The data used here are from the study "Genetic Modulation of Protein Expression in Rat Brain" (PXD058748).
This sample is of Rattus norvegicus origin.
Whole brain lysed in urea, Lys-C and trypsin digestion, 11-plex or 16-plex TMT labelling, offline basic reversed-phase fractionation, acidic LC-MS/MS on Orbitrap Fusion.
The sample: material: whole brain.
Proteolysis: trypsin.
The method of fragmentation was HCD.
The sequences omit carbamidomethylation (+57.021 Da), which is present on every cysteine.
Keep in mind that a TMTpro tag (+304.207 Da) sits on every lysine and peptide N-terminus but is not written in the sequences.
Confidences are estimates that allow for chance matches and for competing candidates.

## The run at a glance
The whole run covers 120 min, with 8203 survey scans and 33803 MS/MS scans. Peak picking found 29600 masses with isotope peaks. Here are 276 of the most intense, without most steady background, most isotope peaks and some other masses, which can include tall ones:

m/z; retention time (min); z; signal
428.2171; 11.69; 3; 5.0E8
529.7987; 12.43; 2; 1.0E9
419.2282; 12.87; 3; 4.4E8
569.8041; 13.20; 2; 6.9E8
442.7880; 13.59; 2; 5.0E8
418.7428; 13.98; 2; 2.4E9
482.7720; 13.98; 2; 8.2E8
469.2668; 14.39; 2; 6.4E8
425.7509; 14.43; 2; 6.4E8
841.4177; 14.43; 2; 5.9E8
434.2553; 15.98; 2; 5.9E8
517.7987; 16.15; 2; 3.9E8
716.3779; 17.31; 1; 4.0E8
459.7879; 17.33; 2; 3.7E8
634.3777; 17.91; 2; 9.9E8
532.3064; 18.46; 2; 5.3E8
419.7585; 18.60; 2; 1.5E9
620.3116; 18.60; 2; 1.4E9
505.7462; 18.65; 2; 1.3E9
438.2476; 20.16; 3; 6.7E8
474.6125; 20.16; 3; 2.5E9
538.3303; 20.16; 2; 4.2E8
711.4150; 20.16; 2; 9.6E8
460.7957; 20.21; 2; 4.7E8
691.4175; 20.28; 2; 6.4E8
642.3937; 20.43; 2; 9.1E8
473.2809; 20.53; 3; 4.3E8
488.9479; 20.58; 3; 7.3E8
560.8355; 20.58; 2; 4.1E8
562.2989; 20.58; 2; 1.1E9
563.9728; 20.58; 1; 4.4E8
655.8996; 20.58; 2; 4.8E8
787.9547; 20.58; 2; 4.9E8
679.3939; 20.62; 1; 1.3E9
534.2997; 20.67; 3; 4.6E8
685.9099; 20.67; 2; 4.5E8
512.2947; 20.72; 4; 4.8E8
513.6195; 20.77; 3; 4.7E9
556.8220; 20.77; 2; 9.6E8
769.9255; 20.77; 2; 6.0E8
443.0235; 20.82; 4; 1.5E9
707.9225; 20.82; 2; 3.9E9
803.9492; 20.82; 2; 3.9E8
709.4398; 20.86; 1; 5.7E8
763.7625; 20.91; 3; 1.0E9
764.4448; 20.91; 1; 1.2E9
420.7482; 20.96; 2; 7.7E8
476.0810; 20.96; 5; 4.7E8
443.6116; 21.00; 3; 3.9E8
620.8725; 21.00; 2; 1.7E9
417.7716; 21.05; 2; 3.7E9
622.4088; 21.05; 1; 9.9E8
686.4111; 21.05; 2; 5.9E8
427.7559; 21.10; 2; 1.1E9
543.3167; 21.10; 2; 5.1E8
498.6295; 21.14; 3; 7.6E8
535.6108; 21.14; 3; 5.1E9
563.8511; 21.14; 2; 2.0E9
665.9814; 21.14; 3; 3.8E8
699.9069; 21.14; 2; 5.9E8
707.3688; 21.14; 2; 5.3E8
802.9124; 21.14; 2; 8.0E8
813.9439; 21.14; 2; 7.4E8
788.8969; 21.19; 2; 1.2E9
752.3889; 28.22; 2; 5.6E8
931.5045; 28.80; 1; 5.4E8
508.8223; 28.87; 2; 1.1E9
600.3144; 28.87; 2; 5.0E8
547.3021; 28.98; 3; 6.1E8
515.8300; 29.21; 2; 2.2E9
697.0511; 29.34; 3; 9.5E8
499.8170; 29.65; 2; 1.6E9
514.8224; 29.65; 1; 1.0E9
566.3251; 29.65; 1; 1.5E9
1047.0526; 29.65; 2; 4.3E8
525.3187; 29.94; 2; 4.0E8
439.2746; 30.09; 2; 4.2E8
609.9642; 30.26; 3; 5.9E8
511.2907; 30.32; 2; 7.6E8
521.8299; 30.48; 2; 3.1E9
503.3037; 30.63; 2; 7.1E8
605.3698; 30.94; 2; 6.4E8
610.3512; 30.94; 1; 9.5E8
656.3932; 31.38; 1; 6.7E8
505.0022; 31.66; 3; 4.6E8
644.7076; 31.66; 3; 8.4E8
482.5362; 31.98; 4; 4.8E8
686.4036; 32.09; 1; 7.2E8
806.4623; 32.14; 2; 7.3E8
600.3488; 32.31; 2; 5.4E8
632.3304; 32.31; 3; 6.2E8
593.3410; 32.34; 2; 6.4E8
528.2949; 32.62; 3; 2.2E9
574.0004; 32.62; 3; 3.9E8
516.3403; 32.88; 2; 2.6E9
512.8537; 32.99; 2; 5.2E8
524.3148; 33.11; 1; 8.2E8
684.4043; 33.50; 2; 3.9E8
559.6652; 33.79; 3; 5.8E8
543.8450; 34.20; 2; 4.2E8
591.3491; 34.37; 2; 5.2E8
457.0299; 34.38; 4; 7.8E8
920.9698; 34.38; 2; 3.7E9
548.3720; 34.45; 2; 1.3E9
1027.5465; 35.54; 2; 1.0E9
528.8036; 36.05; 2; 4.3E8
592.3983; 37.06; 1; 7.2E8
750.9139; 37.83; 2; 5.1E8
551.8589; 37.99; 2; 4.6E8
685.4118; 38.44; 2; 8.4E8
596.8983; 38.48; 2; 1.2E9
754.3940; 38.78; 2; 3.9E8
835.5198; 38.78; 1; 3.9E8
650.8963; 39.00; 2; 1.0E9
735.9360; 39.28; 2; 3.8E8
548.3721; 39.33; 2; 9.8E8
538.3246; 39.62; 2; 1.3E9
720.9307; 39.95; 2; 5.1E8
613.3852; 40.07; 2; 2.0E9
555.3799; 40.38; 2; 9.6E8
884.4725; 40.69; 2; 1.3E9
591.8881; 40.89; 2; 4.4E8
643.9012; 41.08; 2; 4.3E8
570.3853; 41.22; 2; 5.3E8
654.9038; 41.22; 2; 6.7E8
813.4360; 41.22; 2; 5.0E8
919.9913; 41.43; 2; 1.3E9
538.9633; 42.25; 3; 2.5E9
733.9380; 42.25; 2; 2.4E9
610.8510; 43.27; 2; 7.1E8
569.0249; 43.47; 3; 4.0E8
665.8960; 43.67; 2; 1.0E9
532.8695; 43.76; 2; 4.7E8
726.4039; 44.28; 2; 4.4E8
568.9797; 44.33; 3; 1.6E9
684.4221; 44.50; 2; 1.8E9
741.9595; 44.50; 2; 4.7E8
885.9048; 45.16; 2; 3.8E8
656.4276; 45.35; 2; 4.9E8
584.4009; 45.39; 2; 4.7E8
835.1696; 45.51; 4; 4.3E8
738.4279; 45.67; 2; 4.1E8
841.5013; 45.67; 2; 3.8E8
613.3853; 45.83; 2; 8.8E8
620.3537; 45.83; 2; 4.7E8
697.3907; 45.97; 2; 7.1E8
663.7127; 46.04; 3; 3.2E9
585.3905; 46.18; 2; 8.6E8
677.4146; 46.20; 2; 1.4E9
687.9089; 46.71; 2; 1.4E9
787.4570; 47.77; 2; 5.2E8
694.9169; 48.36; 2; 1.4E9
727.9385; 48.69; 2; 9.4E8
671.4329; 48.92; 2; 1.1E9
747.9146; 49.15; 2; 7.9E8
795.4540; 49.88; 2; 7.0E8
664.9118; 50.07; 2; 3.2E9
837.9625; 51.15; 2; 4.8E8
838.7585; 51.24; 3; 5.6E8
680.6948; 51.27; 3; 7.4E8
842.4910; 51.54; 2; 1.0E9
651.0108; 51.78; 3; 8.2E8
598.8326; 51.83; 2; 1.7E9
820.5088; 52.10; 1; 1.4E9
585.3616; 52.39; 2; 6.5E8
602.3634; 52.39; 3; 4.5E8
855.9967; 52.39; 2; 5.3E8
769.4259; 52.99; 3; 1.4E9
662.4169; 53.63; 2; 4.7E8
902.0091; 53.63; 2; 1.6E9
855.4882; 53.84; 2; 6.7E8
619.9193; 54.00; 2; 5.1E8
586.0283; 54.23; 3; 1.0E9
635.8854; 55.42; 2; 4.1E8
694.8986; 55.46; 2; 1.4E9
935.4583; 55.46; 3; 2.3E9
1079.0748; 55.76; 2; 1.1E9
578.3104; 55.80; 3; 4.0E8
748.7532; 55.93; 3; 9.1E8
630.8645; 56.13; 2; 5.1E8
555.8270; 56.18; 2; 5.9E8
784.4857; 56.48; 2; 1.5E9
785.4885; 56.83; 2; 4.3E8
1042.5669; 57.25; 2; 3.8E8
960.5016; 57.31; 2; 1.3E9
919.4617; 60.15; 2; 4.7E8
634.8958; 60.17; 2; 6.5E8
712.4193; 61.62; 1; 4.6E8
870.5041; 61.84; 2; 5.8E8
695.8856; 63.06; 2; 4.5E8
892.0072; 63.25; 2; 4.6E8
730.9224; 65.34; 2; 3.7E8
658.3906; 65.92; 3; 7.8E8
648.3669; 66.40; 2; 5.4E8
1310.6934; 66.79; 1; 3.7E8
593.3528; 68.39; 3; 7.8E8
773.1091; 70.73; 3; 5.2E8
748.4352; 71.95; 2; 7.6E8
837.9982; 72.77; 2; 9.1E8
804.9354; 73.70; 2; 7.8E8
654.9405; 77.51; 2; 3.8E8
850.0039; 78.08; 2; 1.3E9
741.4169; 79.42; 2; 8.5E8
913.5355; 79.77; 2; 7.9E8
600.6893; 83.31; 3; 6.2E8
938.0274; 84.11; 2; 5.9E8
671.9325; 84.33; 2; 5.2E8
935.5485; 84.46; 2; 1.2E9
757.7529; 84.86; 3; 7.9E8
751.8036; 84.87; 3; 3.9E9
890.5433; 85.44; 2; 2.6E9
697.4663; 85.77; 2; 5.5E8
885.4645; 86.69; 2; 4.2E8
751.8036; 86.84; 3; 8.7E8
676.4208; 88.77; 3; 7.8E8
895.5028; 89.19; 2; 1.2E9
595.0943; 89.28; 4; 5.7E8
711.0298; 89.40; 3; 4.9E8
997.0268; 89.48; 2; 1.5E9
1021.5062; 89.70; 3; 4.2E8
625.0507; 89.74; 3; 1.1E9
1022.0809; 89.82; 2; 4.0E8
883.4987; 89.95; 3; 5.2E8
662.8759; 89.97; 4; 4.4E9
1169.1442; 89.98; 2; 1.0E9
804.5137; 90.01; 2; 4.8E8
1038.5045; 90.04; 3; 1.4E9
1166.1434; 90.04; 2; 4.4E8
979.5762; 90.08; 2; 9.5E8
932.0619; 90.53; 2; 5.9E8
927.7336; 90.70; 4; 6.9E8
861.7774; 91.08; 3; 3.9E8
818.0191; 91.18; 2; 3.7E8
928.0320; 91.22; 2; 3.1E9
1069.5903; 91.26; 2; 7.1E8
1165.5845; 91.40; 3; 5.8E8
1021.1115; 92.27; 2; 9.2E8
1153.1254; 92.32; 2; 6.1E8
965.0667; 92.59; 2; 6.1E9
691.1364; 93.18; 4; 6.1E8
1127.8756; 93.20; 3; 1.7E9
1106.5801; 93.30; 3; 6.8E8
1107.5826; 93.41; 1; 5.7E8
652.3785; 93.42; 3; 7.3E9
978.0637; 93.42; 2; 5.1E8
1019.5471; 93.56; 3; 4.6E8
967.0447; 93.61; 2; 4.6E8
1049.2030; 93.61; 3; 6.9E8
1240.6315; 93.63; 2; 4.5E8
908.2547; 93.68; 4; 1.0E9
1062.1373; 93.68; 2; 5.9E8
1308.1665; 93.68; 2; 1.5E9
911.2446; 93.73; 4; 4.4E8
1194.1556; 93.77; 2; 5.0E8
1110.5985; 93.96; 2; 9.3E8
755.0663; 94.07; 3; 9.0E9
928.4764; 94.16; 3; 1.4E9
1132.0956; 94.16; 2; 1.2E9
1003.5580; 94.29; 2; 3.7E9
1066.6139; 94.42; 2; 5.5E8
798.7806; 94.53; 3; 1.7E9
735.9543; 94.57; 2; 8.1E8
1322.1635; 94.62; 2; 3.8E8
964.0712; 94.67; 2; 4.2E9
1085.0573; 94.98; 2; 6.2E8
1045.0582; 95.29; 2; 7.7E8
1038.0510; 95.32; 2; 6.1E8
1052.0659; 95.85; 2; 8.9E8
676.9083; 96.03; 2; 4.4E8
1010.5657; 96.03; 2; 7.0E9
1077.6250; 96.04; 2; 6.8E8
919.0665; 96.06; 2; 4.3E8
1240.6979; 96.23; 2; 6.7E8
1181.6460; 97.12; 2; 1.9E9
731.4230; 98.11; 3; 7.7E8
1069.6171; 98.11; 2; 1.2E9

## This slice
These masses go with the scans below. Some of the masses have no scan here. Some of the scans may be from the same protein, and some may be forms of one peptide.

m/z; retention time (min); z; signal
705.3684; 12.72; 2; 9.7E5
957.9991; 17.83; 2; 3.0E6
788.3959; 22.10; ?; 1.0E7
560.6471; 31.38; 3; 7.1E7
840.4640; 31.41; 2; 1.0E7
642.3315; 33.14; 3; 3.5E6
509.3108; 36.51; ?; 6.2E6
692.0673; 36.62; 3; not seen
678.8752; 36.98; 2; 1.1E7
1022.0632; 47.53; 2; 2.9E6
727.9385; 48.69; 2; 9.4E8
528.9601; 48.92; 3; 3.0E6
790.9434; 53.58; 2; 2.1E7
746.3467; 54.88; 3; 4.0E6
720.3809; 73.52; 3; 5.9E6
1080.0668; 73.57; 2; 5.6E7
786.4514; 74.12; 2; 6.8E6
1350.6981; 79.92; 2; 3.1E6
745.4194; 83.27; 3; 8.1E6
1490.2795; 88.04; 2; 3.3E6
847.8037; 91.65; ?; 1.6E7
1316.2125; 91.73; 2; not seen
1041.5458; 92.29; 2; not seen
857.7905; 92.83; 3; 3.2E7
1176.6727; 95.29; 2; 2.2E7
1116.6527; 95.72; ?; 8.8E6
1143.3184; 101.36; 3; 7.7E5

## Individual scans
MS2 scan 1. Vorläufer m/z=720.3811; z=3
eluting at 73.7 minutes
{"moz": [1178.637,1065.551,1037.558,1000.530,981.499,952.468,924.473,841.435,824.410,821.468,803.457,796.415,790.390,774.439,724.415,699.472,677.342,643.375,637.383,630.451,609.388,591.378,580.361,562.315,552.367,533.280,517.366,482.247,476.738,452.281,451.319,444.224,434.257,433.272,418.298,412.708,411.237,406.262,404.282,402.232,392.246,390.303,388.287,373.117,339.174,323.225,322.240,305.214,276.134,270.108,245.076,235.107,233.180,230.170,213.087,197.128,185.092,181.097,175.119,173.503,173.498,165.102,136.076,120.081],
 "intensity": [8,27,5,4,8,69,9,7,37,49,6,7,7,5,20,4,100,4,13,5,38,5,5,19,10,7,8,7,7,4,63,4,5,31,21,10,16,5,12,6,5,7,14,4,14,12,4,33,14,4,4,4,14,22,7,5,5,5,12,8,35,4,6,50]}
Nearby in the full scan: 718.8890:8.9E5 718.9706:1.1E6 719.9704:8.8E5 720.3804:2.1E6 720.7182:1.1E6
Proposed sequence: QEDFQLLCPDGTK (near certain)
Peak annotations:
- y(1), 451.32
- y(2), 552.37
- y(3), 609.39
- y(4), 724.42
- y(5), 821.47
- y(5)++, 411.24
- y(6), 981.50
- y(11)+++, 533.28
- b(1), 433.27
- b(2), 562.32
- b(3), 677.34
- b(4), 824.41
- b(5), 952.47
- b(6), 1065.55
- b(7), 1178.64
- y(3)-H2O, 591.38
- y(5)-H2O, 803.46
- y(5)-H2O++, 402.23
- y(6)-H2O++, 482.25
- a(4), 796.42
- a(5), 924.47
- a(6), 1037.56
- internal-PD-CO, 185.09
- internal-PD, 213.09
- internal-ED, 245.08
- internal-PDG, 270.11
- internal-FQ, 276.13
- internal-CPD, 373.12
- F immonium, 120.08
- cleaved tag, 305.21

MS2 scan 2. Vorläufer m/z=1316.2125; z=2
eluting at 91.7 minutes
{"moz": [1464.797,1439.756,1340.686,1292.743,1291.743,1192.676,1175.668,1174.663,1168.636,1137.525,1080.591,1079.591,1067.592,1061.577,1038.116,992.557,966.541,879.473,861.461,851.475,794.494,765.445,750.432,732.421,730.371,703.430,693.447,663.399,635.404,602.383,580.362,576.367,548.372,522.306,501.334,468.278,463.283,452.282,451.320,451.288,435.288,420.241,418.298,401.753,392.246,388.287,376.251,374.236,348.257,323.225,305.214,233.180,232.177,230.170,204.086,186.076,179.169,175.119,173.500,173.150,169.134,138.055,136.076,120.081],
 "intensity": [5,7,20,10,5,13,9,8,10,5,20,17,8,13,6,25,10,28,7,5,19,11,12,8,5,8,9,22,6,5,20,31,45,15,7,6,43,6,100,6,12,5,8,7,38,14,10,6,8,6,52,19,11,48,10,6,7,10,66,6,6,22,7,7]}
Proposed sequence: SALSSELSLVGDTTGDTLEK (near certain)
Peak annotations:
- y(1), 451.32
- y(2), 580.36
- y(3), 693.45
- y(4), 794.49
- y(6), 966.54
- y(7), 1067.59
- y(8), 1168.64
- y(10), 1340.69
- y(11), 1439.76
- b(1), 392.25
- b(2), 463.28
- b(3), 576.37
- b(4), 663.40
- b(5), 750.43
- b(6), 879.47
- b(7), 992.56
- b(8), 1079.59
- b(9), 1192.68
- b(10), 1291.74
- b(5)-H2O, 732.42
- b(6)-H2O, 861.46
- b(8)-H2O, 1061.58
- b(9)-H2O, 1174.66
- a(2), 435.29
- a(3), 548.37
- a(4), 635.40
- a(6), 851.48
- cleaved tag, 305.21
- b(8) 13C, 1080.59
- b(9)-H2O 13C, 1175.67

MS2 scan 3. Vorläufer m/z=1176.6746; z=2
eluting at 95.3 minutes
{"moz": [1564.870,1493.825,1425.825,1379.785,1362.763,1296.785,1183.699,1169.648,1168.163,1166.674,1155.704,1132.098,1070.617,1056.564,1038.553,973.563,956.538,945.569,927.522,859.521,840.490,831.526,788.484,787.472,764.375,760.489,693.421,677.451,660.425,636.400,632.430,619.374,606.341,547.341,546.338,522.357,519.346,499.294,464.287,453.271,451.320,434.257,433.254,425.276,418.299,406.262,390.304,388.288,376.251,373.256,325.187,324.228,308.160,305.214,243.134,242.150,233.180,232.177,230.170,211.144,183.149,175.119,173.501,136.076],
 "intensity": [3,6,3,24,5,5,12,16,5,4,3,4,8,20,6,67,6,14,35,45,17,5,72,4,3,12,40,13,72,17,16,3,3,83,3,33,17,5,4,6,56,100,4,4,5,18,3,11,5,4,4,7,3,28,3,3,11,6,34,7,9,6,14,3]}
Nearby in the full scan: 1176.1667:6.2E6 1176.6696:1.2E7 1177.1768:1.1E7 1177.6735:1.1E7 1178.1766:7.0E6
Proposed sequence: QLLQADPILESFGNAK (near certain)
Peak annotations:
- y(1), 451.32
- y(2), 522.36
- y(3), 636.40
- y(4), 693.42
- y(5), 840.49
- y(6), 927.52
- y(7), 1056.56
- y(8), 1169.65
- y(10), 1379.79
- b(6), 973.56
- b(7), 1070.62
- b(8), 1183.70
- b(9), 1296.79
- b(10), 1425.83
- y(3)-NH3, 619.37
- y(7)-H2O, 1038.55
- y(10)-NH3, 1362.76
- b(6)-NH3, 956.54
- b(8)-NH3, 1166.67
- a(6), 945.57
- a(8), 1155.70
- precursor-NH3++, 1168.16
- internal-PIL, 324.23
- internal-PILE, 453.27
- cleaved tag, 305.21

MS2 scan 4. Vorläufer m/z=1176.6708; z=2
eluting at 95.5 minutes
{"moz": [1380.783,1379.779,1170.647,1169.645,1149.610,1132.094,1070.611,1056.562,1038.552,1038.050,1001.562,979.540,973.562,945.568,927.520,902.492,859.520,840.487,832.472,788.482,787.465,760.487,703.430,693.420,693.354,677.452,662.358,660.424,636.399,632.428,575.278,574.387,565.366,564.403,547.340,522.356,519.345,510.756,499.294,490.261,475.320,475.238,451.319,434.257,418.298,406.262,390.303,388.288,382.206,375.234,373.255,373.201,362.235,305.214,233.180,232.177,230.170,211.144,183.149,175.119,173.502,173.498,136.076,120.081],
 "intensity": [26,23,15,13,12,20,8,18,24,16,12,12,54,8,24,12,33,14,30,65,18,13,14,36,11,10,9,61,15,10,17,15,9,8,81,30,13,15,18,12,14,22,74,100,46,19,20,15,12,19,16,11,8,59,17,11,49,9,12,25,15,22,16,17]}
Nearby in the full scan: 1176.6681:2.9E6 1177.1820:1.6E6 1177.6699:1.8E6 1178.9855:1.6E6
Same precursor as scan 3 and at about the same time. Shared peaks include that scan's y(2), y(3), y(4), y(5), y(6), y(7), y(8) and y(10).
Proposed sequence: QLLQADPILESFGNAK (very likely)
Peak annotations:
- y(1), 451.32
- y(2), 522.36
- y(3), 636.40
- y(4), 693.42
- y(5), 840.49
- y(6), 927.52
- y(7), 1056.56
- y(8), 1169.65
- y(10), 1379.78
- b(6), 973.56
- b(7), 1070.61
- y(7)-H2O, 1038.55
- a(6), 945.57
- F immonium, 120.08
- cleaved tag, 305.21
- y(8) 13C, 1170.65
- y(10) 13C, 1380.78

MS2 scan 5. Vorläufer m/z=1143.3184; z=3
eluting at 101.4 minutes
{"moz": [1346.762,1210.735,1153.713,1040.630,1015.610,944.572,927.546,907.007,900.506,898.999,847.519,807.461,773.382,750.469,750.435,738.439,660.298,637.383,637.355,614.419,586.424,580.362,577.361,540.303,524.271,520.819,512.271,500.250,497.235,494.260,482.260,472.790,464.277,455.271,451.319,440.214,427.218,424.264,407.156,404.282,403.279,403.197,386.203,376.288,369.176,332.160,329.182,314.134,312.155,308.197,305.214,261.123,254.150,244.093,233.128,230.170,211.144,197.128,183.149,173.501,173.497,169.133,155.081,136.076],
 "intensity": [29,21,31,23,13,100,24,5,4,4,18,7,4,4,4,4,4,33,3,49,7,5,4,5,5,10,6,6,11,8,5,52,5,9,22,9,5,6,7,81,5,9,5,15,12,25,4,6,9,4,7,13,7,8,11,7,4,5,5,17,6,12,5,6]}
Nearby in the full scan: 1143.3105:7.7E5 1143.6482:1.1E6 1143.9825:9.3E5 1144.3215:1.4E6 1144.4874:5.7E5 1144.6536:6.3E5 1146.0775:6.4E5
Proposed sequence: VPLPSEILGPVDQYLGVPYAAPPIGEK (near certain)
Peak annotations:
- y(1), 451.32
- y(2), 580.36
- y(3), 637.38
- y(4), 750.47
- y(5), 847.52
- y(5)++, 424.26
- y(6), 944.57
- y(6)++, 472.79
- y(7), 1015.61
- y(10), 1346.76
- b(1), 404.28
- b(3), 614.42
- b(6), 927.55
- b(7), 1040.63
- b(8), 1153.71
- b(9), 1210.74
- y(6)-NH3++, 464.28
- a(1), 376.29
- a(3), 586.42
- internal-GP, 155.08
- internal-PV-CO, 169.13
- internal-PL-CO, 183.15
- internal-PV, 197.13
- internal-PL, 211.14
- internal-PY-CO, 233.13
- internal-DQ, 244.09
- internal-GPV, 254.15
- internal-PY, 261.12
- internal-PLP, 308.20
- internal-PVD, 312.16
- internal-PSE, 314.13
- internal-PYA, 332.16
- internal-GPVD, 369.18
- internal-PYAA, 403.20
- internal-DQY, 407.16
- internal-LPSE, 427.22
- internal-PVDQ, 440.21
- internal-PPIGE, 494.26
- internal-PYAAP, 500.25
- internal-PLPSE, 524.27
- internal-PSEIL, 540.30
- internal-PLPSEI, 637.36
- Y immonium, 136.08
- cleaved tag, 305.21

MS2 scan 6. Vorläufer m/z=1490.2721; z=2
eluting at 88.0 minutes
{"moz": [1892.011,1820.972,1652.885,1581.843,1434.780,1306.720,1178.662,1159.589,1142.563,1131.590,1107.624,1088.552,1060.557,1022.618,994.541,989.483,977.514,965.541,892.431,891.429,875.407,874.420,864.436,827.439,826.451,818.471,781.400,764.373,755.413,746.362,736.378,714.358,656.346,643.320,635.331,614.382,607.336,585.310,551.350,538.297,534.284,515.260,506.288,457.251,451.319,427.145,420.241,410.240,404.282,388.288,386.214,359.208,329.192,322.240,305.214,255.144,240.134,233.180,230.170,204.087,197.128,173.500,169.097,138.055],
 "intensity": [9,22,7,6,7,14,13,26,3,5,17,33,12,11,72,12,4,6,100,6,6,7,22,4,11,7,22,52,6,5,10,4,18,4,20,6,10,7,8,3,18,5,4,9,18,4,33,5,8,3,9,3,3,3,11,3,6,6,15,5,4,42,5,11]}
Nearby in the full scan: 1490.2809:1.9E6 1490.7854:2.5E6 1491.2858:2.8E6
Proposed sequence: DNTEQPVAPAAFQQALPAAVAQAGGPR (very likely)
Peak annotations:
- y(3), 329.19
- y(4), 386.21
- y(5), 457.25
- y(6), 585.31
- y(7), 656.35
- y(8), 755.41
- y(9), 826.45
- y(11), 994.54
- y(12), 1107.62
- y(13), 1178.66
- y(14), 1306.72
- y(15), 1434.78
- y(16), 1581.84
- y(17), 1652.89
- y(19), 1820.97
- y(20), 1892.01
- b(1), 420.24
- b(2), 534.28
- b(3), 635.33
- b(4), 764.37
- b(5), 892.43
- b(6), 989.48
- b(7), 1088.55
- b(8), 1159.59
- y(2)-NH3, 255.14
- y(11)-NH3, 977.51
- b(4)-H2O, 746.36
- b(5)-H2O, 874.42
- b(5)-NH3, 875.41
- b(8)-NH3, 1142.56
- a(2), 506.29
- a(3), 607.34
- a(4), 736.38
- a(5), 864.44
- a(7), 1060.56
- a(8), 1131.59
- internal-AP, 169.10
- internal-PV, 197.13
- internal-APA, 240.13
- internal-QALP, 410.24
- internal-PAAFQ, 515.26
- internal-PAAVAQ, 538.30
- internal-PAAFQQ, 643.32
- cleaved tag, 305.21

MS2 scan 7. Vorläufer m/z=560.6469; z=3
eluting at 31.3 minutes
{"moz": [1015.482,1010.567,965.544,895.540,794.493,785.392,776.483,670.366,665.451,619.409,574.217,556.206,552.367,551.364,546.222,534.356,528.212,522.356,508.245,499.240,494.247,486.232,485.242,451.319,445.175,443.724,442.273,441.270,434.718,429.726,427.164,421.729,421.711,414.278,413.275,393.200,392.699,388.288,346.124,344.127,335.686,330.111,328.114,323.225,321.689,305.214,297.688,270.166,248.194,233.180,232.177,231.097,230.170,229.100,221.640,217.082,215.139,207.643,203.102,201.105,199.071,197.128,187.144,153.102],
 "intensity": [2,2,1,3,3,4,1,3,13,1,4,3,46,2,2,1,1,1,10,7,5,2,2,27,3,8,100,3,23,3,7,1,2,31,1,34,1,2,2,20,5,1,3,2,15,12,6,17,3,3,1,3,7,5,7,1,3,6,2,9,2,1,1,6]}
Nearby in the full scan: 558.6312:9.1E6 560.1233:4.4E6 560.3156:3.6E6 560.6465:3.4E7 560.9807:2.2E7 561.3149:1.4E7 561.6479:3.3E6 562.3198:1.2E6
Proposed sequence: HPMDTEITK (near certain)
Peak annotations:
- y(1), 451.32
- y(2), 552.37
- y(3), 665.45
- y(4), 794.49
- y(5), 895.54
- y(6), 1010.57
- b(1), 442.27
- b(1)++, 221.64
- b(2)++, 270.17
- b(3), 670.37
- b(3)++, 335.69
- b(4), 785.39
- b(4)++, 393.20
- b(5)++, 443.72
- b(6), 1015.48
- b(6)++, 508.25
- y(2)-H2O, 534.36
- y(4)-H2O, 776.48
- b(5)-H2O++, 434.72
- b(6)-H2O++, 499.24
- a(1), 414.28
- internal-IT-CO, 187.14
- internal-IT-H2O, 197.13
- internal-DT-H2O, 199.07
- internal-PM-CO, 201.11
- internal-TE-CO, 203.10
- internal-IT, 215.14
- internal-DT, 217.08
- internal-PM, 229.10
- internal-TE, 231.10
- internal-DTE-H2O, 328.11
- internal-PMD, 344.13
- internal-DTE, 346.12
- internal-PMDT, 445.18
- internal-PMDTE, 574.22
- cleaved tag, 305.21

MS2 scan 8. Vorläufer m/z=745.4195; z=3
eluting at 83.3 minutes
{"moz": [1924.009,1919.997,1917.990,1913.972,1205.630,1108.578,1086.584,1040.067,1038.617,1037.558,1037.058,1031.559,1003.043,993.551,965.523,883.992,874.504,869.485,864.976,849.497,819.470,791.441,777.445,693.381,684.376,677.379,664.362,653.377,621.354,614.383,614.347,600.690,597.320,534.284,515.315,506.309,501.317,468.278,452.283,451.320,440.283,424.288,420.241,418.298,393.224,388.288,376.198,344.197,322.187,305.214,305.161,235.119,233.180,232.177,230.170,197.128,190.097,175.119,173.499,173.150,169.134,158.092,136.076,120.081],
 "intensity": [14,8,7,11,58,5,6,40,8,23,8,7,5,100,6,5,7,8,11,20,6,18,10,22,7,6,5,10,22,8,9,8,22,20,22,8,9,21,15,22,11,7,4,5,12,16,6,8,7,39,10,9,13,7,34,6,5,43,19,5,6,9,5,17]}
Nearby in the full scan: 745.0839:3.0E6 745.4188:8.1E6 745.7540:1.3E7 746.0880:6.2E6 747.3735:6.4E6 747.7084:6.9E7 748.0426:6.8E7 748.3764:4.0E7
Proposed sequence: YEKPDGSPVFIAFR (near certain)
Peak annotations:
- y(1), 175.12
- y(2), 322.19
- y(3), 393.22
- y(4), 506.31
- y(5), 653.38
- y(7), 849.50
- y(9), 993.55
- y(10), 1108.58
- y(11), 1205.63
- y(12)++, 819.47
- y(13)++, 883.99
- b(1), 468.28
- b(2), 597.32
- b(3)++, 515.32
- b(5)++, 621.35
- b(7)++, 693.38
- b(9)++, 791.44
- b(10)++, 864.98
- y(1)-NH3, 158.09
- y(2)-NH3, 305.16
- y(3)-NH3, 376.20
- b(7)-H2O++, 684.38
- a(1), 440.28
- internal-PV-CO, 169.13
- internal-PV, 197.13
- internal-PVF, 344.20
- F immonium, 120.08
- Y immonium, 136.08
- cleaved tag, 305.21

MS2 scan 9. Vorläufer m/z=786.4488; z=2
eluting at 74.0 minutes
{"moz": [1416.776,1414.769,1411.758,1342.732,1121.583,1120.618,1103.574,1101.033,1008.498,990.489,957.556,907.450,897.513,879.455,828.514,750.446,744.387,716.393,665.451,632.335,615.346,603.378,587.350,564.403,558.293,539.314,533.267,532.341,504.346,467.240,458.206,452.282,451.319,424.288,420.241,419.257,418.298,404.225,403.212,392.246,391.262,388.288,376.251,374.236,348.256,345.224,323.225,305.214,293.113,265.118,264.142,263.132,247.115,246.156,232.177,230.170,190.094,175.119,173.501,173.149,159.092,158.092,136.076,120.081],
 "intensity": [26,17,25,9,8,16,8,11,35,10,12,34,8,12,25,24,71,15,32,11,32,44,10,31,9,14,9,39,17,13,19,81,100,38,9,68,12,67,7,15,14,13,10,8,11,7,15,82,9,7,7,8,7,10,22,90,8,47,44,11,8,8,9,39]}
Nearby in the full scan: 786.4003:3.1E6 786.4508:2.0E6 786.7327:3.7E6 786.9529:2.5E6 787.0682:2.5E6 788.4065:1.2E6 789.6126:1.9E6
Proposed sequence: FYEYTLK (near certain)
Peak annotations:
- y(1), 451.32
- y(2), 564.40
- y(3), 665.45
- y(4), 828.51
- y(5), 957.56
- y(6), 1120.62
- b(1), 452.28
- b(2), 615.35
- b(3), 744.39
- b(4), 907.45
- b(5), 1008.50
- b(6), 1121.58
- b(5)-H2O, 990.49
- b(6)-H2O, 1103.57
- a(1), 424.29
- a(2), 587.35
- a(3), 716.39
- a(4), 879.46
- F immonium, 120.08
- Y immonium, 136.08
- cleaved tag, 305.21

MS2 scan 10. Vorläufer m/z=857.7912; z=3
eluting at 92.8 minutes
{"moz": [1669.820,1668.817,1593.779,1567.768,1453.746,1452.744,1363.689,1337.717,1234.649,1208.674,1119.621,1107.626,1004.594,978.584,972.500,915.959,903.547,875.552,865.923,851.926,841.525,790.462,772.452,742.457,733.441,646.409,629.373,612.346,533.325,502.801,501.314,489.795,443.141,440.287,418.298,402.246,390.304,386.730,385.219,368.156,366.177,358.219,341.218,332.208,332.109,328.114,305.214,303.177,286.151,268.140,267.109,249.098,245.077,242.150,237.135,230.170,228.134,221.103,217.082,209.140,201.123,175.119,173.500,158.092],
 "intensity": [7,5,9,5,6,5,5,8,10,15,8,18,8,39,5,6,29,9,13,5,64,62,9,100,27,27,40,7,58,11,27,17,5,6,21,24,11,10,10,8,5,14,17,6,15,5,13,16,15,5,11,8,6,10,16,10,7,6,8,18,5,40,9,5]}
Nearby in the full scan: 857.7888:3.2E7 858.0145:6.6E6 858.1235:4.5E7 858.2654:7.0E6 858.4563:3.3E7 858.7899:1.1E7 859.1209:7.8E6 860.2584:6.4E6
Proposed sequence: LDLSGLTDDETEHVLQVVQR (near certain)
Peak annotations:
- y(1), 175.12
- y(2), 303.18
- y(3), 402.25
- y(4), 501.31
- y(5), 629.37
- y(6), 742.46
- y(7), 841.53
- y(8), 978.58
- y(8)++, 489.80
- y(9), 1107.63
- y(10), 1208.67
- y(11), 1337.72
- y(12), 1452.74
- y(13), 1567.77
- y(14), 1668.82
- b(1), 418.30
- b(2), 533.33
- b(3), 646.41
- b(4), 733.44
- b(5), 790.46
- b(6), 903.55
- b(7), 1004.59
- b(8), 1119.62
- b(9), 1234.65
- b(10), 1363.69
- b(12), 1593.78
- b(13)++, 865.92
- y(1)-NH3, 158.09
- y(2)-NH3, 286.15
- y(3)-NH3, 385.22
- y(5)-NH3, 612.35
- b(5)-H2O, 772.45
- a(1), 390.30
- a(6), 875.55
- internal-LS, 201.12
- internal-HV-CO, 209.14
- internal-TD, 217.08
- internal-QV, 228.13
- internal-HV, 237.14
- internal-LQ, 242.15
- internal-DE, 245.08
- internal-EH-H2O, 249.10
- internal-EH, 267.11
- internal-TDD, 332.11
- internal-VLQ, 341.22
- internal-EHV, 366.18
- internal-TEH, 368.16
- internal-VLQV, 440.29
- cleaved tag, 305.21
- y(12) 13C, 1453.75
- y(14) 13C, 1669.82

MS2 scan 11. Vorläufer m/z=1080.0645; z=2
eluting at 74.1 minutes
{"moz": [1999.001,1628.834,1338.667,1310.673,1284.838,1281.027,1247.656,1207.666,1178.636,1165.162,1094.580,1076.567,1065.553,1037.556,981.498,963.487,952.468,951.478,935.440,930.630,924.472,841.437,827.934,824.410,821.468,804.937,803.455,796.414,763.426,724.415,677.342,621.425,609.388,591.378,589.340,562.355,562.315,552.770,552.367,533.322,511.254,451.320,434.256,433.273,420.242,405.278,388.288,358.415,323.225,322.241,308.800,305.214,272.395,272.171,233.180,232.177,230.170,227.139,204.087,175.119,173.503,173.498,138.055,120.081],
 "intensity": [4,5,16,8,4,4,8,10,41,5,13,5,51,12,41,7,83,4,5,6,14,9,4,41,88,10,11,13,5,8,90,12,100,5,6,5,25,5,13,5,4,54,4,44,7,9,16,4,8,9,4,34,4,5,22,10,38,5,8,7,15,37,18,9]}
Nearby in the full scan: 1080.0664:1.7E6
Same neutral mass as scan 1, at another charge and at about the same time. The peaks in common include that scan's b(6), b(7), y(1), y(2), y(3), y(4), y(5) and y(6).
Proposed sequence: QEDFQLLCPDGTK (near certain)
Peak annotations:
- y(1), 451.32
- y(2), 552.37
- y(3), 609.39
- y(4), 724.42
- y(5), 821.47
- y(6), 981.50
- y(7), 1094.58
- y(8), 1207.67
- b(1), 433.27
- b(2), 562.32
- b(3), 677.34
- b(4), 824.41
- b(5), 952.47
- b(6), 1065.55
- b(7), 1178.64
- b(8), 1338.67
- y(3)-H2O, 591.38
- y(5)-H2O, 803.46
- y(6)-H2O, 963.49
- y(7)-H2O, 1076.57
- b(5)-NH3, 935.44
- a(1), 405.28
- a(4), 796.41
- a(5), 924.47
- a(6), 1037.56
- a(8), 1310.67
- F immonium, 120.08
- cleaved tag, 305.21

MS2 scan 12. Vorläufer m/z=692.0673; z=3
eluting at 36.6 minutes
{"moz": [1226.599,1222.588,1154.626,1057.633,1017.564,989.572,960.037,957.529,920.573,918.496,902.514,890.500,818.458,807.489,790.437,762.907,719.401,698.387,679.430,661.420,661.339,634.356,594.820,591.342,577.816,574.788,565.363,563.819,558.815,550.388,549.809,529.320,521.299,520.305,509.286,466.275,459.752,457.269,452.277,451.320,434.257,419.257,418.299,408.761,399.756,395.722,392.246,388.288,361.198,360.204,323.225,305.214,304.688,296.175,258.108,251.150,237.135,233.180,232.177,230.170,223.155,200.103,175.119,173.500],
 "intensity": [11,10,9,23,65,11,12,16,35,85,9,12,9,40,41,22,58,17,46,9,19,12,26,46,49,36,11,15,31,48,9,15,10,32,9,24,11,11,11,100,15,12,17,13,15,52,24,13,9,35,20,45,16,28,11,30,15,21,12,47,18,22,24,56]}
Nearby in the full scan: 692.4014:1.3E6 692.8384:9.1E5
Proposed sequence: SQAQAQVHLQEVK (near certain)
Peak annotations:
- y(1), 451.32
- y(2), 550.39
- y(3), 679.43
- y(4), 807.49
- y(5), 920.57
- y(6), 1057.63
- y(6)++, 529.32
- b(1), 392.25
- b(2), 520.31
- b(3), 591.34
- b(4), 719.40
- b(5), 790.44
- b(6), 918.50
- b(7), 1017.56
- b(8), 1154.63
- b(8)++, 577.82
- b(9)++, 634.36
- b(10)++, 698.39
- b(11)++, 762.91
- y(3)-H2O, 661.42
- y(5)-NH3++, 452.28
- a(6), 890.50
- a(7), 989.57
- internal-QA, 200.10
- internal-HL-CO, 223.16
- internal-VH, 237.14
- internal-HL, 251.15
- internal-QE, 258.11
- cleaved tag, 305.21

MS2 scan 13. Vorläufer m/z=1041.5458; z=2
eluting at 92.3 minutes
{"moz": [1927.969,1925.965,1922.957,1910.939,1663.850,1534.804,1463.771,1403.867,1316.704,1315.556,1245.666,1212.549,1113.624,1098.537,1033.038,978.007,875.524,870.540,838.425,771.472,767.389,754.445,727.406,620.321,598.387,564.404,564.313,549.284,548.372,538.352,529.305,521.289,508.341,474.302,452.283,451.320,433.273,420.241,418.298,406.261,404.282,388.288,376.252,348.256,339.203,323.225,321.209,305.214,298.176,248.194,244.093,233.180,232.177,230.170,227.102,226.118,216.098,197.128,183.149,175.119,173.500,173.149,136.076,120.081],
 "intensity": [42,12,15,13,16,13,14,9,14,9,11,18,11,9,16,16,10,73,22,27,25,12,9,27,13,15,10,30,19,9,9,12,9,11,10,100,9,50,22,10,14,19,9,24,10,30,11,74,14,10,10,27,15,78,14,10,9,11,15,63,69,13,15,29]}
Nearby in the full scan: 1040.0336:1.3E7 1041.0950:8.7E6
Proposed sequence: DEAFAMQDVPLSSIVR (near certain)
Peak annotations:
- y(1), 175.12
- y(4), 474.30
- y(7), 771.47
- y(8), 870.54
- y(10), 1113.62
- b(1), 420.24
- b(2), 549.28
- b(3), 620.32
- b(4), 767.39
- b(5), 838.43
- b(8), 1212.55
- y(7)-NH3, 754.45
- a(2), 521.29
- precursor-NH3++, 1033.04
- internal-PLS, 298.18
- F immonium, 120.08
- cleaved tag, 305.21

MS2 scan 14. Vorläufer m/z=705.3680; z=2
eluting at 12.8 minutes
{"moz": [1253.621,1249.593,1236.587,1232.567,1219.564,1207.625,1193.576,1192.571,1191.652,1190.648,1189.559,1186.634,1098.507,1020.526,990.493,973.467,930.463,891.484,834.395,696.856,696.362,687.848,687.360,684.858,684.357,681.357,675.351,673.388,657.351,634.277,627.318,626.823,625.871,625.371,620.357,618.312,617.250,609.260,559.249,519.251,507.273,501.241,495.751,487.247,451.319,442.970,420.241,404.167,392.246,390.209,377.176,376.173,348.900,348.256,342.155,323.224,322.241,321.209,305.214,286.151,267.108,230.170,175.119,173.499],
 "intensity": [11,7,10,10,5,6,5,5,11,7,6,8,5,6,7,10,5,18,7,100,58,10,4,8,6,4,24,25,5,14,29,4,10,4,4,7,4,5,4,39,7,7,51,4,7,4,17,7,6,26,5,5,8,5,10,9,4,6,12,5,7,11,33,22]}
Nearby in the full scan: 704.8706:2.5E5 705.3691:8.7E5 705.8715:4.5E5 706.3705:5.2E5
Proposed sequence: DSLRDESQR (near certain)
Peak annotations:
- y(1), 175.12
- y(3), 390.21
- y(4), 519.25
- y(5), 634.28
- y(8), 990.49
- y(8)++, 495.75
- b(1), 420.24
- b(2), 507.27
- b(3), 620.36
- b(5), 891.48
- b(6), 1020.53
- b(8)++, 618.31
- y(2)-NH3, 286.15
- y(4)-H2O, 501.24
- y(5)-NH3, 617.25
- y(8)-NH3, 973.47
- a(1), 392.25
- precursor-H2O++, 696.36
- precursor-NH3++, 696.86
- cleaved tag, 305.21

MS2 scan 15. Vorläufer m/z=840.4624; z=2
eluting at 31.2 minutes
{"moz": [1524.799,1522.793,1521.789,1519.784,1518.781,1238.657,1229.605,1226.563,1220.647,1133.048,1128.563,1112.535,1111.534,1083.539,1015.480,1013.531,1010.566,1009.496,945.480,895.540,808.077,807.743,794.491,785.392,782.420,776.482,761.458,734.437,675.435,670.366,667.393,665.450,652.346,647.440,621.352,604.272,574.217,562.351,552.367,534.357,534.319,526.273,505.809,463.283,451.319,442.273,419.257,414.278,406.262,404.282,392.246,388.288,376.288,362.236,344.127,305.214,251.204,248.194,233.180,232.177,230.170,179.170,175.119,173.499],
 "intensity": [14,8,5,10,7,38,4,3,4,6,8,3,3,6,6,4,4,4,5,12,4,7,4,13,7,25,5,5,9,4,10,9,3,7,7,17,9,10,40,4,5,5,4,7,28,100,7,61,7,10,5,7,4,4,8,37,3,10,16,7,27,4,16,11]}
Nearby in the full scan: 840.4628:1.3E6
Same neutral mass as scan 7, at another charge and at about the same time. Recurring here: scan 7's b(4), b(6), y(1), y(2), y(3), y(4), y(5) and y(6).
Proposed sequence: HPMDTEITK (very likely)
Peak annotations:
- y(1), 451.32
- y(2), 552.37
- y(3), 665.45
- y(4), 794.49
- y(5), 895.54
- y(6), 1010.57
- y(8), 1238.66
- b(1), 442.27
- b(3), 670.37
- b(4), 785.39
- b(6), 1015.48
- b(7), 1128.56
- b(8), 1229.61
- y(2)-H2O, 534.36
- y(3)-H2O, 647.44
- y(4)-H2O, 776.48
- y(8)-H2O, 1220.65
- a(1), 414.28
- internal-PMD, 344.13
- internal-PMDTE, 574.22
- cleaved tag, 305.21
Apparently also in the isolation window: TQSIYDDTK, 2+, precursor 839.96. Ions: b(2) 534.32, b(3) 621.35, y(3) 667.39, b(4) 734.44, y(4) 782.42, y(5) 945.48

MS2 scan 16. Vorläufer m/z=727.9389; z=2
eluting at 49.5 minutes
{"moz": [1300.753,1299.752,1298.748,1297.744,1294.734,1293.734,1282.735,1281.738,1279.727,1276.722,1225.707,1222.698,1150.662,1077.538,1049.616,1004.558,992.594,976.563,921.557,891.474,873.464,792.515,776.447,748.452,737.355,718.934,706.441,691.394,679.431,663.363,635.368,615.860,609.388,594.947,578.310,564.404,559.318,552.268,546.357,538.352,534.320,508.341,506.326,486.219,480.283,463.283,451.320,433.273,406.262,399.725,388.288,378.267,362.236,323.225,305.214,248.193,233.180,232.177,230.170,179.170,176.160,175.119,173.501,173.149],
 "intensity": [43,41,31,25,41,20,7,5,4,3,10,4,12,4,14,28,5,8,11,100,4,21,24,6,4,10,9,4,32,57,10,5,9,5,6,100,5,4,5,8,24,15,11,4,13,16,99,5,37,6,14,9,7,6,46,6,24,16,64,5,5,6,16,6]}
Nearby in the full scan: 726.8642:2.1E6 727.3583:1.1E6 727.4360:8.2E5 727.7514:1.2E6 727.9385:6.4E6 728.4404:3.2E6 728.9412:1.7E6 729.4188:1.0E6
Proposed sequence: TGAELDIK (near certain)
Peak annotations:
- y(1), 451.32
- y(2), 564.40
- y(3), 679.43
- y(4), 792.52
- y(5), 921.56
- y(6), 992.59
- y(7), 1049.62
- b(1), 406.26
- b(2), 463.28
- b(3), 534.32
- b(4), 663.36
- b(5), 776.45
- b(6), 891.47
- b(7), 1004.56
- b(6)-H2O, 873.46
- a(1), 378.27
- a(3), 506.33
- a(4), 635.37
- a(5), 748.45
- a(7), 976.56
- precursor-H2O++, 718.93
- cleaved tag, 305.21

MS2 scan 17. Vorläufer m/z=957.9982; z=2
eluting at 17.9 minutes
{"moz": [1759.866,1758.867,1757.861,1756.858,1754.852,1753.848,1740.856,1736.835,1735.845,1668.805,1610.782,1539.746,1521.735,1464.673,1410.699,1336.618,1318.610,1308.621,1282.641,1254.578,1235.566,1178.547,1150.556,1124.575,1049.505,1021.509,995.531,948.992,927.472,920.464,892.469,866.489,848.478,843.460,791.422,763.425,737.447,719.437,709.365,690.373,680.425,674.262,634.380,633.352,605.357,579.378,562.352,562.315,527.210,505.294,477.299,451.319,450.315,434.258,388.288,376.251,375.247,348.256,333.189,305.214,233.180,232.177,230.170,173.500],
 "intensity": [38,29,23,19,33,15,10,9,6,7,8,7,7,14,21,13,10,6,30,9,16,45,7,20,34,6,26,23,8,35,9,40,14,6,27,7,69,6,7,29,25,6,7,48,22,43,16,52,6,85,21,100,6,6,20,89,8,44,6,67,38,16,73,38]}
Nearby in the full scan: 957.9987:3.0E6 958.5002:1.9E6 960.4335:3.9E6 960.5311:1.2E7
Proposed sequence: AEGAGTEEEGTQK (near certain)
Peak annotations:
- y(1), 451.32
- y(2), 579.38
- y(3), 680.43
- y(4), 737.45
- y(5), 866.49
- y(6), 995.53
- y(7), 1124.58
- y(9), 1282.64
- y(11), 1410.70
- y(12), 1539.75
- b(1), 376.25
- b(2), 505.29
- b(3), 562.32
- b(4), 633.35
- b(5), 690.37
- b(6), 791.42
- b(7), 920.46
- b(8), 1049.51
- b(9), 1178.55
- b(10), 1235.57
- b(11), 1336.62
- b(12), 1464.67
- y(2)-NH3, 562.35
- y(4)-H2O, 719.44
- y(5)-H2O, 848.48
- y(12)-H2O, 1521.74
- b(11)-H2O, 1318.61
- a(1), 348.26
- a(2), 477.30
- a(4), 605.36
- a(6), 763.43
- a(7), 892.47
- a(8), 1021.51
- a(9), 1150.56
- a(11), 1308.62
- precursor-H2O++, 948.99
- cleaved tag, 305.21

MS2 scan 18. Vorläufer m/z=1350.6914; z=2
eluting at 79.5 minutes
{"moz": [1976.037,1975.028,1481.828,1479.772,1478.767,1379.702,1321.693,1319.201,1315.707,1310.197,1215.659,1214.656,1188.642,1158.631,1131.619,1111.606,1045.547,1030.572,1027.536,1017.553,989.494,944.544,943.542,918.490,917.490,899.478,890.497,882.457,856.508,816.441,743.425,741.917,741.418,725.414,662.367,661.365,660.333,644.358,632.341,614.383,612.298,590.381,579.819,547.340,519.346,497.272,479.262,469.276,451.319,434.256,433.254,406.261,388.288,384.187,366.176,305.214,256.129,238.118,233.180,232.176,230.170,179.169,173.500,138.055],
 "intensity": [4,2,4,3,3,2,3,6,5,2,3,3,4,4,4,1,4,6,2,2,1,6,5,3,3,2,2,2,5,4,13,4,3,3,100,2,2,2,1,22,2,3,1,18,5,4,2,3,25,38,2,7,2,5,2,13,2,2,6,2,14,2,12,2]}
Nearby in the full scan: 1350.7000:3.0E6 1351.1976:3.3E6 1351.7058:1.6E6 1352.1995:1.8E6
Proposed sequence: EIDPGTQLYTM[+15.9949]TSSLEYK (very likely)
Peak annotations:
- y(1), 451.32
- y(2), 614.38
- y(3), 743.43
- y(4), 856.51
- y(5), 943.54
- y(6), 1030.57
- y(7), 1131.62
- y(9), 1379.70
- b(1), 434.26
- b(2), 547.34
- b(3), 662.37
- b(5), 816.44
- b(6), 917.49
- b(7), 1045.55
- b(8), 1158.63
- b(9), 1321.69
- y(3)-H2O, 725.41
- y(8)-CH4SO, 1214.66
- y(9)-CH4SO, 1315.71
- y(10)-CH4SO, 1478.77
- y(15)-CH4SO, 1975.03
- b(3)-H2O, 644.36
- b(6)-H2O, 899.48
- b(7)-H2O, 1027.54
- a(1), 406.26
- a(2), 519.35
- a(7), 1017.55
- internal-PGT-H2O, 238.12
- internal-PGT, 256.13
- internal-PGTQ, 384.19
- internal-PGTQL, 497.27
- internal-PGTQLY, 660.33
- cleaved tag, 305.21
- b(6) 13C, 918.49
- y(5) 13C, 944.54
- y(8)-CH4SO 13C, 1215.66
- y(10)-CH4SO 13C, 1479.77

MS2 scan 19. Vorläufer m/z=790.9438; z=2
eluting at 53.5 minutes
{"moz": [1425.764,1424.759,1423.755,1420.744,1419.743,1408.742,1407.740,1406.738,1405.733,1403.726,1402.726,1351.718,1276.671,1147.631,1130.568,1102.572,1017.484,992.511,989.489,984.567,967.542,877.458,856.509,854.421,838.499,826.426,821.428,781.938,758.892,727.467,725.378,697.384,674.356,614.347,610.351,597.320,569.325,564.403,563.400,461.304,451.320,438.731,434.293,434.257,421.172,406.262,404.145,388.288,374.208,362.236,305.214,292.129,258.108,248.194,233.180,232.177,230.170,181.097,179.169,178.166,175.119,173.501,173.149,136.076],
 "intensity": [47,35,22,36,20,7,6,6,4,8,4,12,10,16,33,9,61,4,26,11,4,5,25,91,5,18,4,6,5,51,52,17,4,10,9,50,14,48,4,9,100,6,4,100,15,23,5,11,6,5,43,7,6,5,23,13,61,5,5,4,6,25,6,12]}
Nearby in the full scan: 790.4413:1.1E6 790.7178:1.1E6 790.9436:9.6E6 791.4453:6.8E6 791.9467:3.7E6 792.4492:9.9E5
Proposed sequence: EYQEYLK (near certain)
Peak annotations:
- y(1), 451.32
- y(2), 564.40
- y(3), 727.47
- y(4), 856.51
- y(5), 984.57
- y(6), 1147.63
- b(1), 434.26
- b(2), 597.32
- b(3), 725.38
- b(4), 854.42
- b(5), 1017.48
- b(6), 1130.57
- y(1)-NH3, 434.29
- y(4)-H2O, 838.50
- y(5)-NH3, 967.54
- a(1), 406.26
- a(2), 569.33
- a(3), 697.38
- a(4), 826.43
- a(5), 989.49
- a(6), 1102.57
- precursor-H2O++, 781.94
- internal-QE, 258.11
- internal-YQ, 292.13
- internal-YQE, 421.17
- Y immonium, 136.08
- cleaved tag, 305.21

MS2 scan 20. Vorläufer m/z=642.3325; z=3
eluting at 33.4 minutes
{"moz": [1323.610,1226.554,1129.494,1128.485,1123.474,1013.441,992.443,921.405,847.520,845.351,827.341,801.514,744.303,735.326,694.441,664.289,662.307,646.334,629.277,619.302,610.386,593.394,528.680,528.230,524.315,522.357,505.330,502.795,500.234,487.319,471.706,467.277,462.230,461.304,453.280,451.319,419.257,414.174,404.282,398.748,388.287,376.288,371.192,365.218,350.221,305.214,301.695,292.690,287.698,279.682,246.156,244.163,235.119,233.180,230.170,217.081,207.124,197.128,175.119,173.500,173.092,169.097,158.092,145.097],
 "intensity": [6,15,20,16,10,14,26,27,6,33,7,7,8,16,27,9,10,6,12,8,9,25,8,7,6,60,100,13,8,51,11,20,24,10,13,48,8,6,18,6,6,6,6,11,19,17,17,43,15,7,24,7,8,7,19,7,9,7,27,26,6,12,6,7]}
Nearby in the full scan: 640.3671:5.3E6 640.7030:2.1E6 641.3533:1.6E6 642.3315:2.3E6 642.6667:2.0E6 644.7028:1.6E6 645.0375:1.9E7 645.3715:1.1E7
Proposed sequence: VTPPPHAWASDSEAR (near certain)
Peak annotations:
- y(1), 175.12
- y(2), 246.16
- y(4), 462.23
- y(6), 664.29
- y(7), 735.33
- y(8), 921.41
- y(9), 992.44
- y(10), 1129.49
- y(11), 1226.55
- y(12), 1323.61
- y(12)++, 662.31
- b(1), 404.28
- b(2), 505.33
- b(6)++, 467.28
- b(7)++, 502.80
- y(1)-NH3, 158.09
- b(2)-H2O, 487.32
- a(1), 376.29
- cleaved tag, 305.21

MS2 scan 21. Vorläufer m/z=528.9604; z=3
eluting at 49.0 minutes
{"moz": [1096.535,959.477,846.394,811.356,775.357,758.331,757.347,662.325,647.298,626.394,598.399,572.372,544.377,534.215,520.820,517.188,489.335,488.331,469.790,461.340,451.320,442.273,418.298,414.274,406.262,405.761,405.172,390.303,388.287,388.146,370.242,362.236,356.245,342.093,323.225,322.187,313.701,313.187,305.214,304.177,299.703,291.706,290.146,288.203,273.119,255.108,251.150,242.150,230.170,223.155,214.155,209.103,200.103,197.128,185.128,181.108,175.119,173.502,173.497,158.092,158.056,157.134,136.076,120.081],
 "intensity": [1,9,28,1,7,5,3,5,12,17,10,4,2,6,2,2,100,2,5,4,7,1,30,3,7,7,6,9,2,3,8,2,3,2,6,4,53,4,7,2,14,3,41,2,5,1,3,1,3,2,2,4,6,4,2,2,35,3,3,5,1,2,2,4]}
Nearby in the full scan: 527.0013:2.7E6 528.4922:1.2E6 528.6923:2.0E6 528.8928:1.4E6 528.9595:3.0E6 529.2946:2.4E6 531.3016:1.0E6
Proposed sequence: IAHLAQIEDDR (near certain)
Peak annotations:
- y(1), 175.12
- y(2), 290.15
- y(3), 405.17
- y(4), 534.22
- y(5), 647.30
- y(6), 775.36
- y(7), 846.39
- y(8), 959.48
- y(9), 1096.54
- b(1), 418.30
- b(2), 489.34
- b(3), 626.39
- b(3)++, 313.70
- b(4)++, 370.24
- b(5)++, 405.76
- b(6)++, 469.79
- y(1)-NH3, 158.09
- y(2)-NH3, 273.12
- y(3)-NH3, 388.15
- y(4)-NH3, 517.19
- y(6)-H2O, 757.35
- y(6)-NH3, 758.33
- a(1), 390.30
- a(2), 461.34
- a(3), 598.40
- internal-LA-CO, 157.13
- internal-AH-CO, 181.11
- internal-LA, 185.13
- internal-AQ, 200.10
- internal-AH, 209.10
- internal-QI-CO, 214.16
- internal-HL-CO, 223.16
- internal-QI, 242.15
- internal-HL, 251.15
- internal-LAQ, 313.19
- internal-AHL, 322.19
- cleaved tag, 305.21
- b(5)++ 13C, 406.26

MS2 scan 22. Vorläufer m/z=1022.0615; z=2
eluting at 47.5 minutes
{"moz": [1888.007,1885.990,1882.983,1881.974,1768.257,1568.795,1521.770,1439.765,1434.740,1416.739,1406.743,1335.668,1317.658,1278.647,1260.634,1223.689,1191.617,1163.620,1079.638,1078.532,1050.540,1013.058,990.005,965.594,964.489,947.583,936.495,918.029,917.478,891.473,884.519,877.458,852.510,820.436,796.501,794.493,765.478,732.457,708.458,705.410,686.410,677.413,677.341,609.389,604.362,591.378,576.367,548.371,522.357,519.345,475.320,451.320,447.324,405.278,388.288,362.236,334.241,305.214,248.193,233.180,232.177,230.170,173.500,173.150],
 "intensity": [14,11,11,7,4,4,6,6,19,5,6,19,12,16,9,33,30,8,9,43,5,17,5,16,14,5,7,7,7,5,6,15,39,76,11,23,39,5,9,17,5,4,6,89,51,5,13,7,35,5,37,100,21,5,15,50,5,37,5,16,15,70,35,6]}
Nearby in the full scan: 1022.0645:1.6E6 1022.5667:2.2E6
Proposed sequence: GIETDGSNLSGVSAK (near certain)
Peak annotations:
- y(1), 451.32
- y(2), 522.36
- y(3), 609.39
- y(4), 708.46
- y(5), 765.48
- y(6), 852.51
- y(7), 965.59
- y(8), 1079.64
- y(10), 1223.69
- y(12), 1439.77
- y(13), 1568.80
- b(1), 362.24
- b(2), 475.32
- b(3), 604.36
- b(4), 705.41
- b(5), 820.44
- b(6), 877.46
- b(7), 964.49
- b(8), 1078.53
- b(9), 1191.62
- b(10), 1278.65
- b(11), 1335.67
- b(12), 1434.74
- b(13), 1521.77
- y(3)-H2O, 591.38
- y(7)-H2O, 947.58
- b(10)-H2O, 1260.63
- b(11)-H2O, 1317.66
- b(12)-H2O, 1416.74
- a(1), 334.24
- a(2), 447.32
- a(3), 576.37
- a(4), 677.41
- a(7), 936.50
- a(8), 1050.54
- a(9), 1163.62
- a(12), 1406.74
- precursor-H2O++, 1013.06
- cleaved tag, 305.21

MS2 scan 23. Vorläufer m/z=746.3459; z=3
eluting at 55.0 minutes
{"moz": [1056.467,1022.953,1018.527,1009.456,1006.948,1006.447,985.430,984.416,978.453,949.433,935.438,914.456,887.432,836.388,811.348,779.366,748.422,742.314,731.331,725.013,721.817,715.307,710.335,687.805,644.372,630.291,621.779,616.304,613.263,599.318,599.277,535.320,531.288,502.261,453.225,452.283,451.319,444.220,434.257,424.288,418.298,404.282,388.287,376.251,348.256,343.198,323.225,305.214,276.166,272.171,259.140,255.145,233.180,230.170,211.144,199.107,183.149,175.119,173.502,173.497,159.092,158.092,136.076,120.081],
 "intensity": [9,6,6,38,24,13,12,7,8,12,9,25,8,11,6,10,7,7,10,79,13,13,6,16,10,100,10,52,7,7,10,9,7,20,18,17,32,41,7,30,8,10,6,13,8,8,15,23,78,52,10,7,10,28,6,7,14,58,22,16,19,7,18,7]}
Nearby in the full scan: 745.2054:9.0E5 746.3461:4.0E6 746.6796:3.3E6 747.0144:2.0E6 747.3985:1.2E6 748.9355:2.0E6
Proposed sequence: FM[+15.9949]YTDWADRDNPETR (near certain)
Peak annotations:
- y(1), 175.12
- y(2), 276.17
- y(4), 502.26
- y(5), 616.30
- y(6), 731.33
- y(7), 887.43
- y(7)++, 444.22
- y(10)++, 630.29
- y(11)++, 687.81
- b(1), 452.28
- b(2), 599.32
- b(5), 978.45
- y(1)-NH3, 158.09
- y(2)-NH3, 259.14
- y(5)-NH3, 599.28
- y(8)-NH3, 985.43
- y(9)-NH3, 1056.47
- y(10)-NH3++, 621.78
- y(13)-NH3++, 811.35
- b(2)-CH4SO, 535.32
- b(5)-CH4SO, 914.46
- b(14)-H2O++, 1022.95
- a(1), 424.29
- precursor-CH4SO+++, 725.01
- F immonium, 120.08
- Y immonium, 136.08
- W immonium, 159.09
- cleaved tag, 305.21

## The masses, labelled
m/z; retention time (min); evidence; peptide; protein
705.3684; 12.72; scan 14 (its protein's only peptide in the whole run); DSLRDESQR; Ccdc43 (rests on one peptide)
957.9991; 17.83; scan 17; AEGAGTEEEGTQK; Basp1
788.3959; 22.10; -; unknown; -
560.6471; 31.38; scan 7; HPMDTEITK; Ap2a2
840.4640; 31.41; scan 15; HPMDTEITK; Ap2a2
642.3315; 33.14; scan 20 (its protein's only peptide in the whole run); VTPPPHAWASDSEAR; Ndufv3 (rests on one peptide)
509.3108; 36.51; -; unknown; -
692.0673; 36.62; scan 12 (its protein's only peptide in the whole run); SQAQAQVHLQEVK; Syt5 (rests on one peptide)
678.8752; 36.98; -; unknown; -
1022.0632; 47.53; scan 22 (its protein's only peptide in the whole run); GIETDGSNLSGVSAK; Sufu (rests on one peptide)
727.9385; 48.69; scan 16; TGAELDIK; Map1b
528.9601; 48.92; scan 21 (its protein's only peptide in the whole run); IAHLAQIEDDR; Smchd1 (rests on one peptide)
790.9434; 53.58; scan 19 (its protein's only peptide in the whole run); EYQEYLK; Ramac (rests on one peptide)
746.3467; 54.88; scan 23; FM[+15.9949]YTDWADRDNPETR; Nlgn3
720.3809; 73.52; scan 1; QEDFQLLCPDGTK; Tf
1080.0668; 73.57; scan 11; QEDFQLLCPDGTK; Tf
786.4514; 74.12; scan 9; FYEYTLK; Slc9a6
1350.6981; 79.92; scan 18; EIDPGTQLYTM[+15.9949]TSSLEYK; Alcam
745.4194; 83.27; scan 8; YEKPDGSPVFIAFR; Alcam
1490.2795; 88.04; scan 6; DNTEQPVAPAAFQQALPAAVAQAGGPR; Cc2d1b
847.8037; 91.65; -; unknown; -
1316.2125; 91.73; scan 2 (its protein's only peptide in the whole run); SALSSELSLVGDTTGDTLEK; Crebbp (rests on one peptide)
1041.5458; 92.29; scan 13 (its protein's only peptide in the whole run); DEAFAMQDVPLSSIVR; Mrpl11 (rests on one peptide)
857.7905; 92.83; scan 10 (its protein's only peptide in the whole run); LDLSGLTDDETEHVLQVVQR; Myrip (rests on one peptide)
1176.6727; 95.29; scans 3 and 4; QLLQADPILESFGNAK; Myh10 (or a close relative)
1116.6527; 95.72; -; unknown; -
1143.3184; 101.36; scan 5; VPLPSEILGPVDQYLGVPYAAPPIGEK; Nlgn3

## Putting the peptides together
- Scans 5 and 23: 2 peptides of Neuroligin-3 (Nlgn3, Q62889). These scans cover residues 56-82 and 456-470 of its 848 residues.
- Scans 8 and 18: 2 peptides of CD166 antigen (Alcam, O35112). These scans cover residues 58-71 and 191-208 of its 583 residues.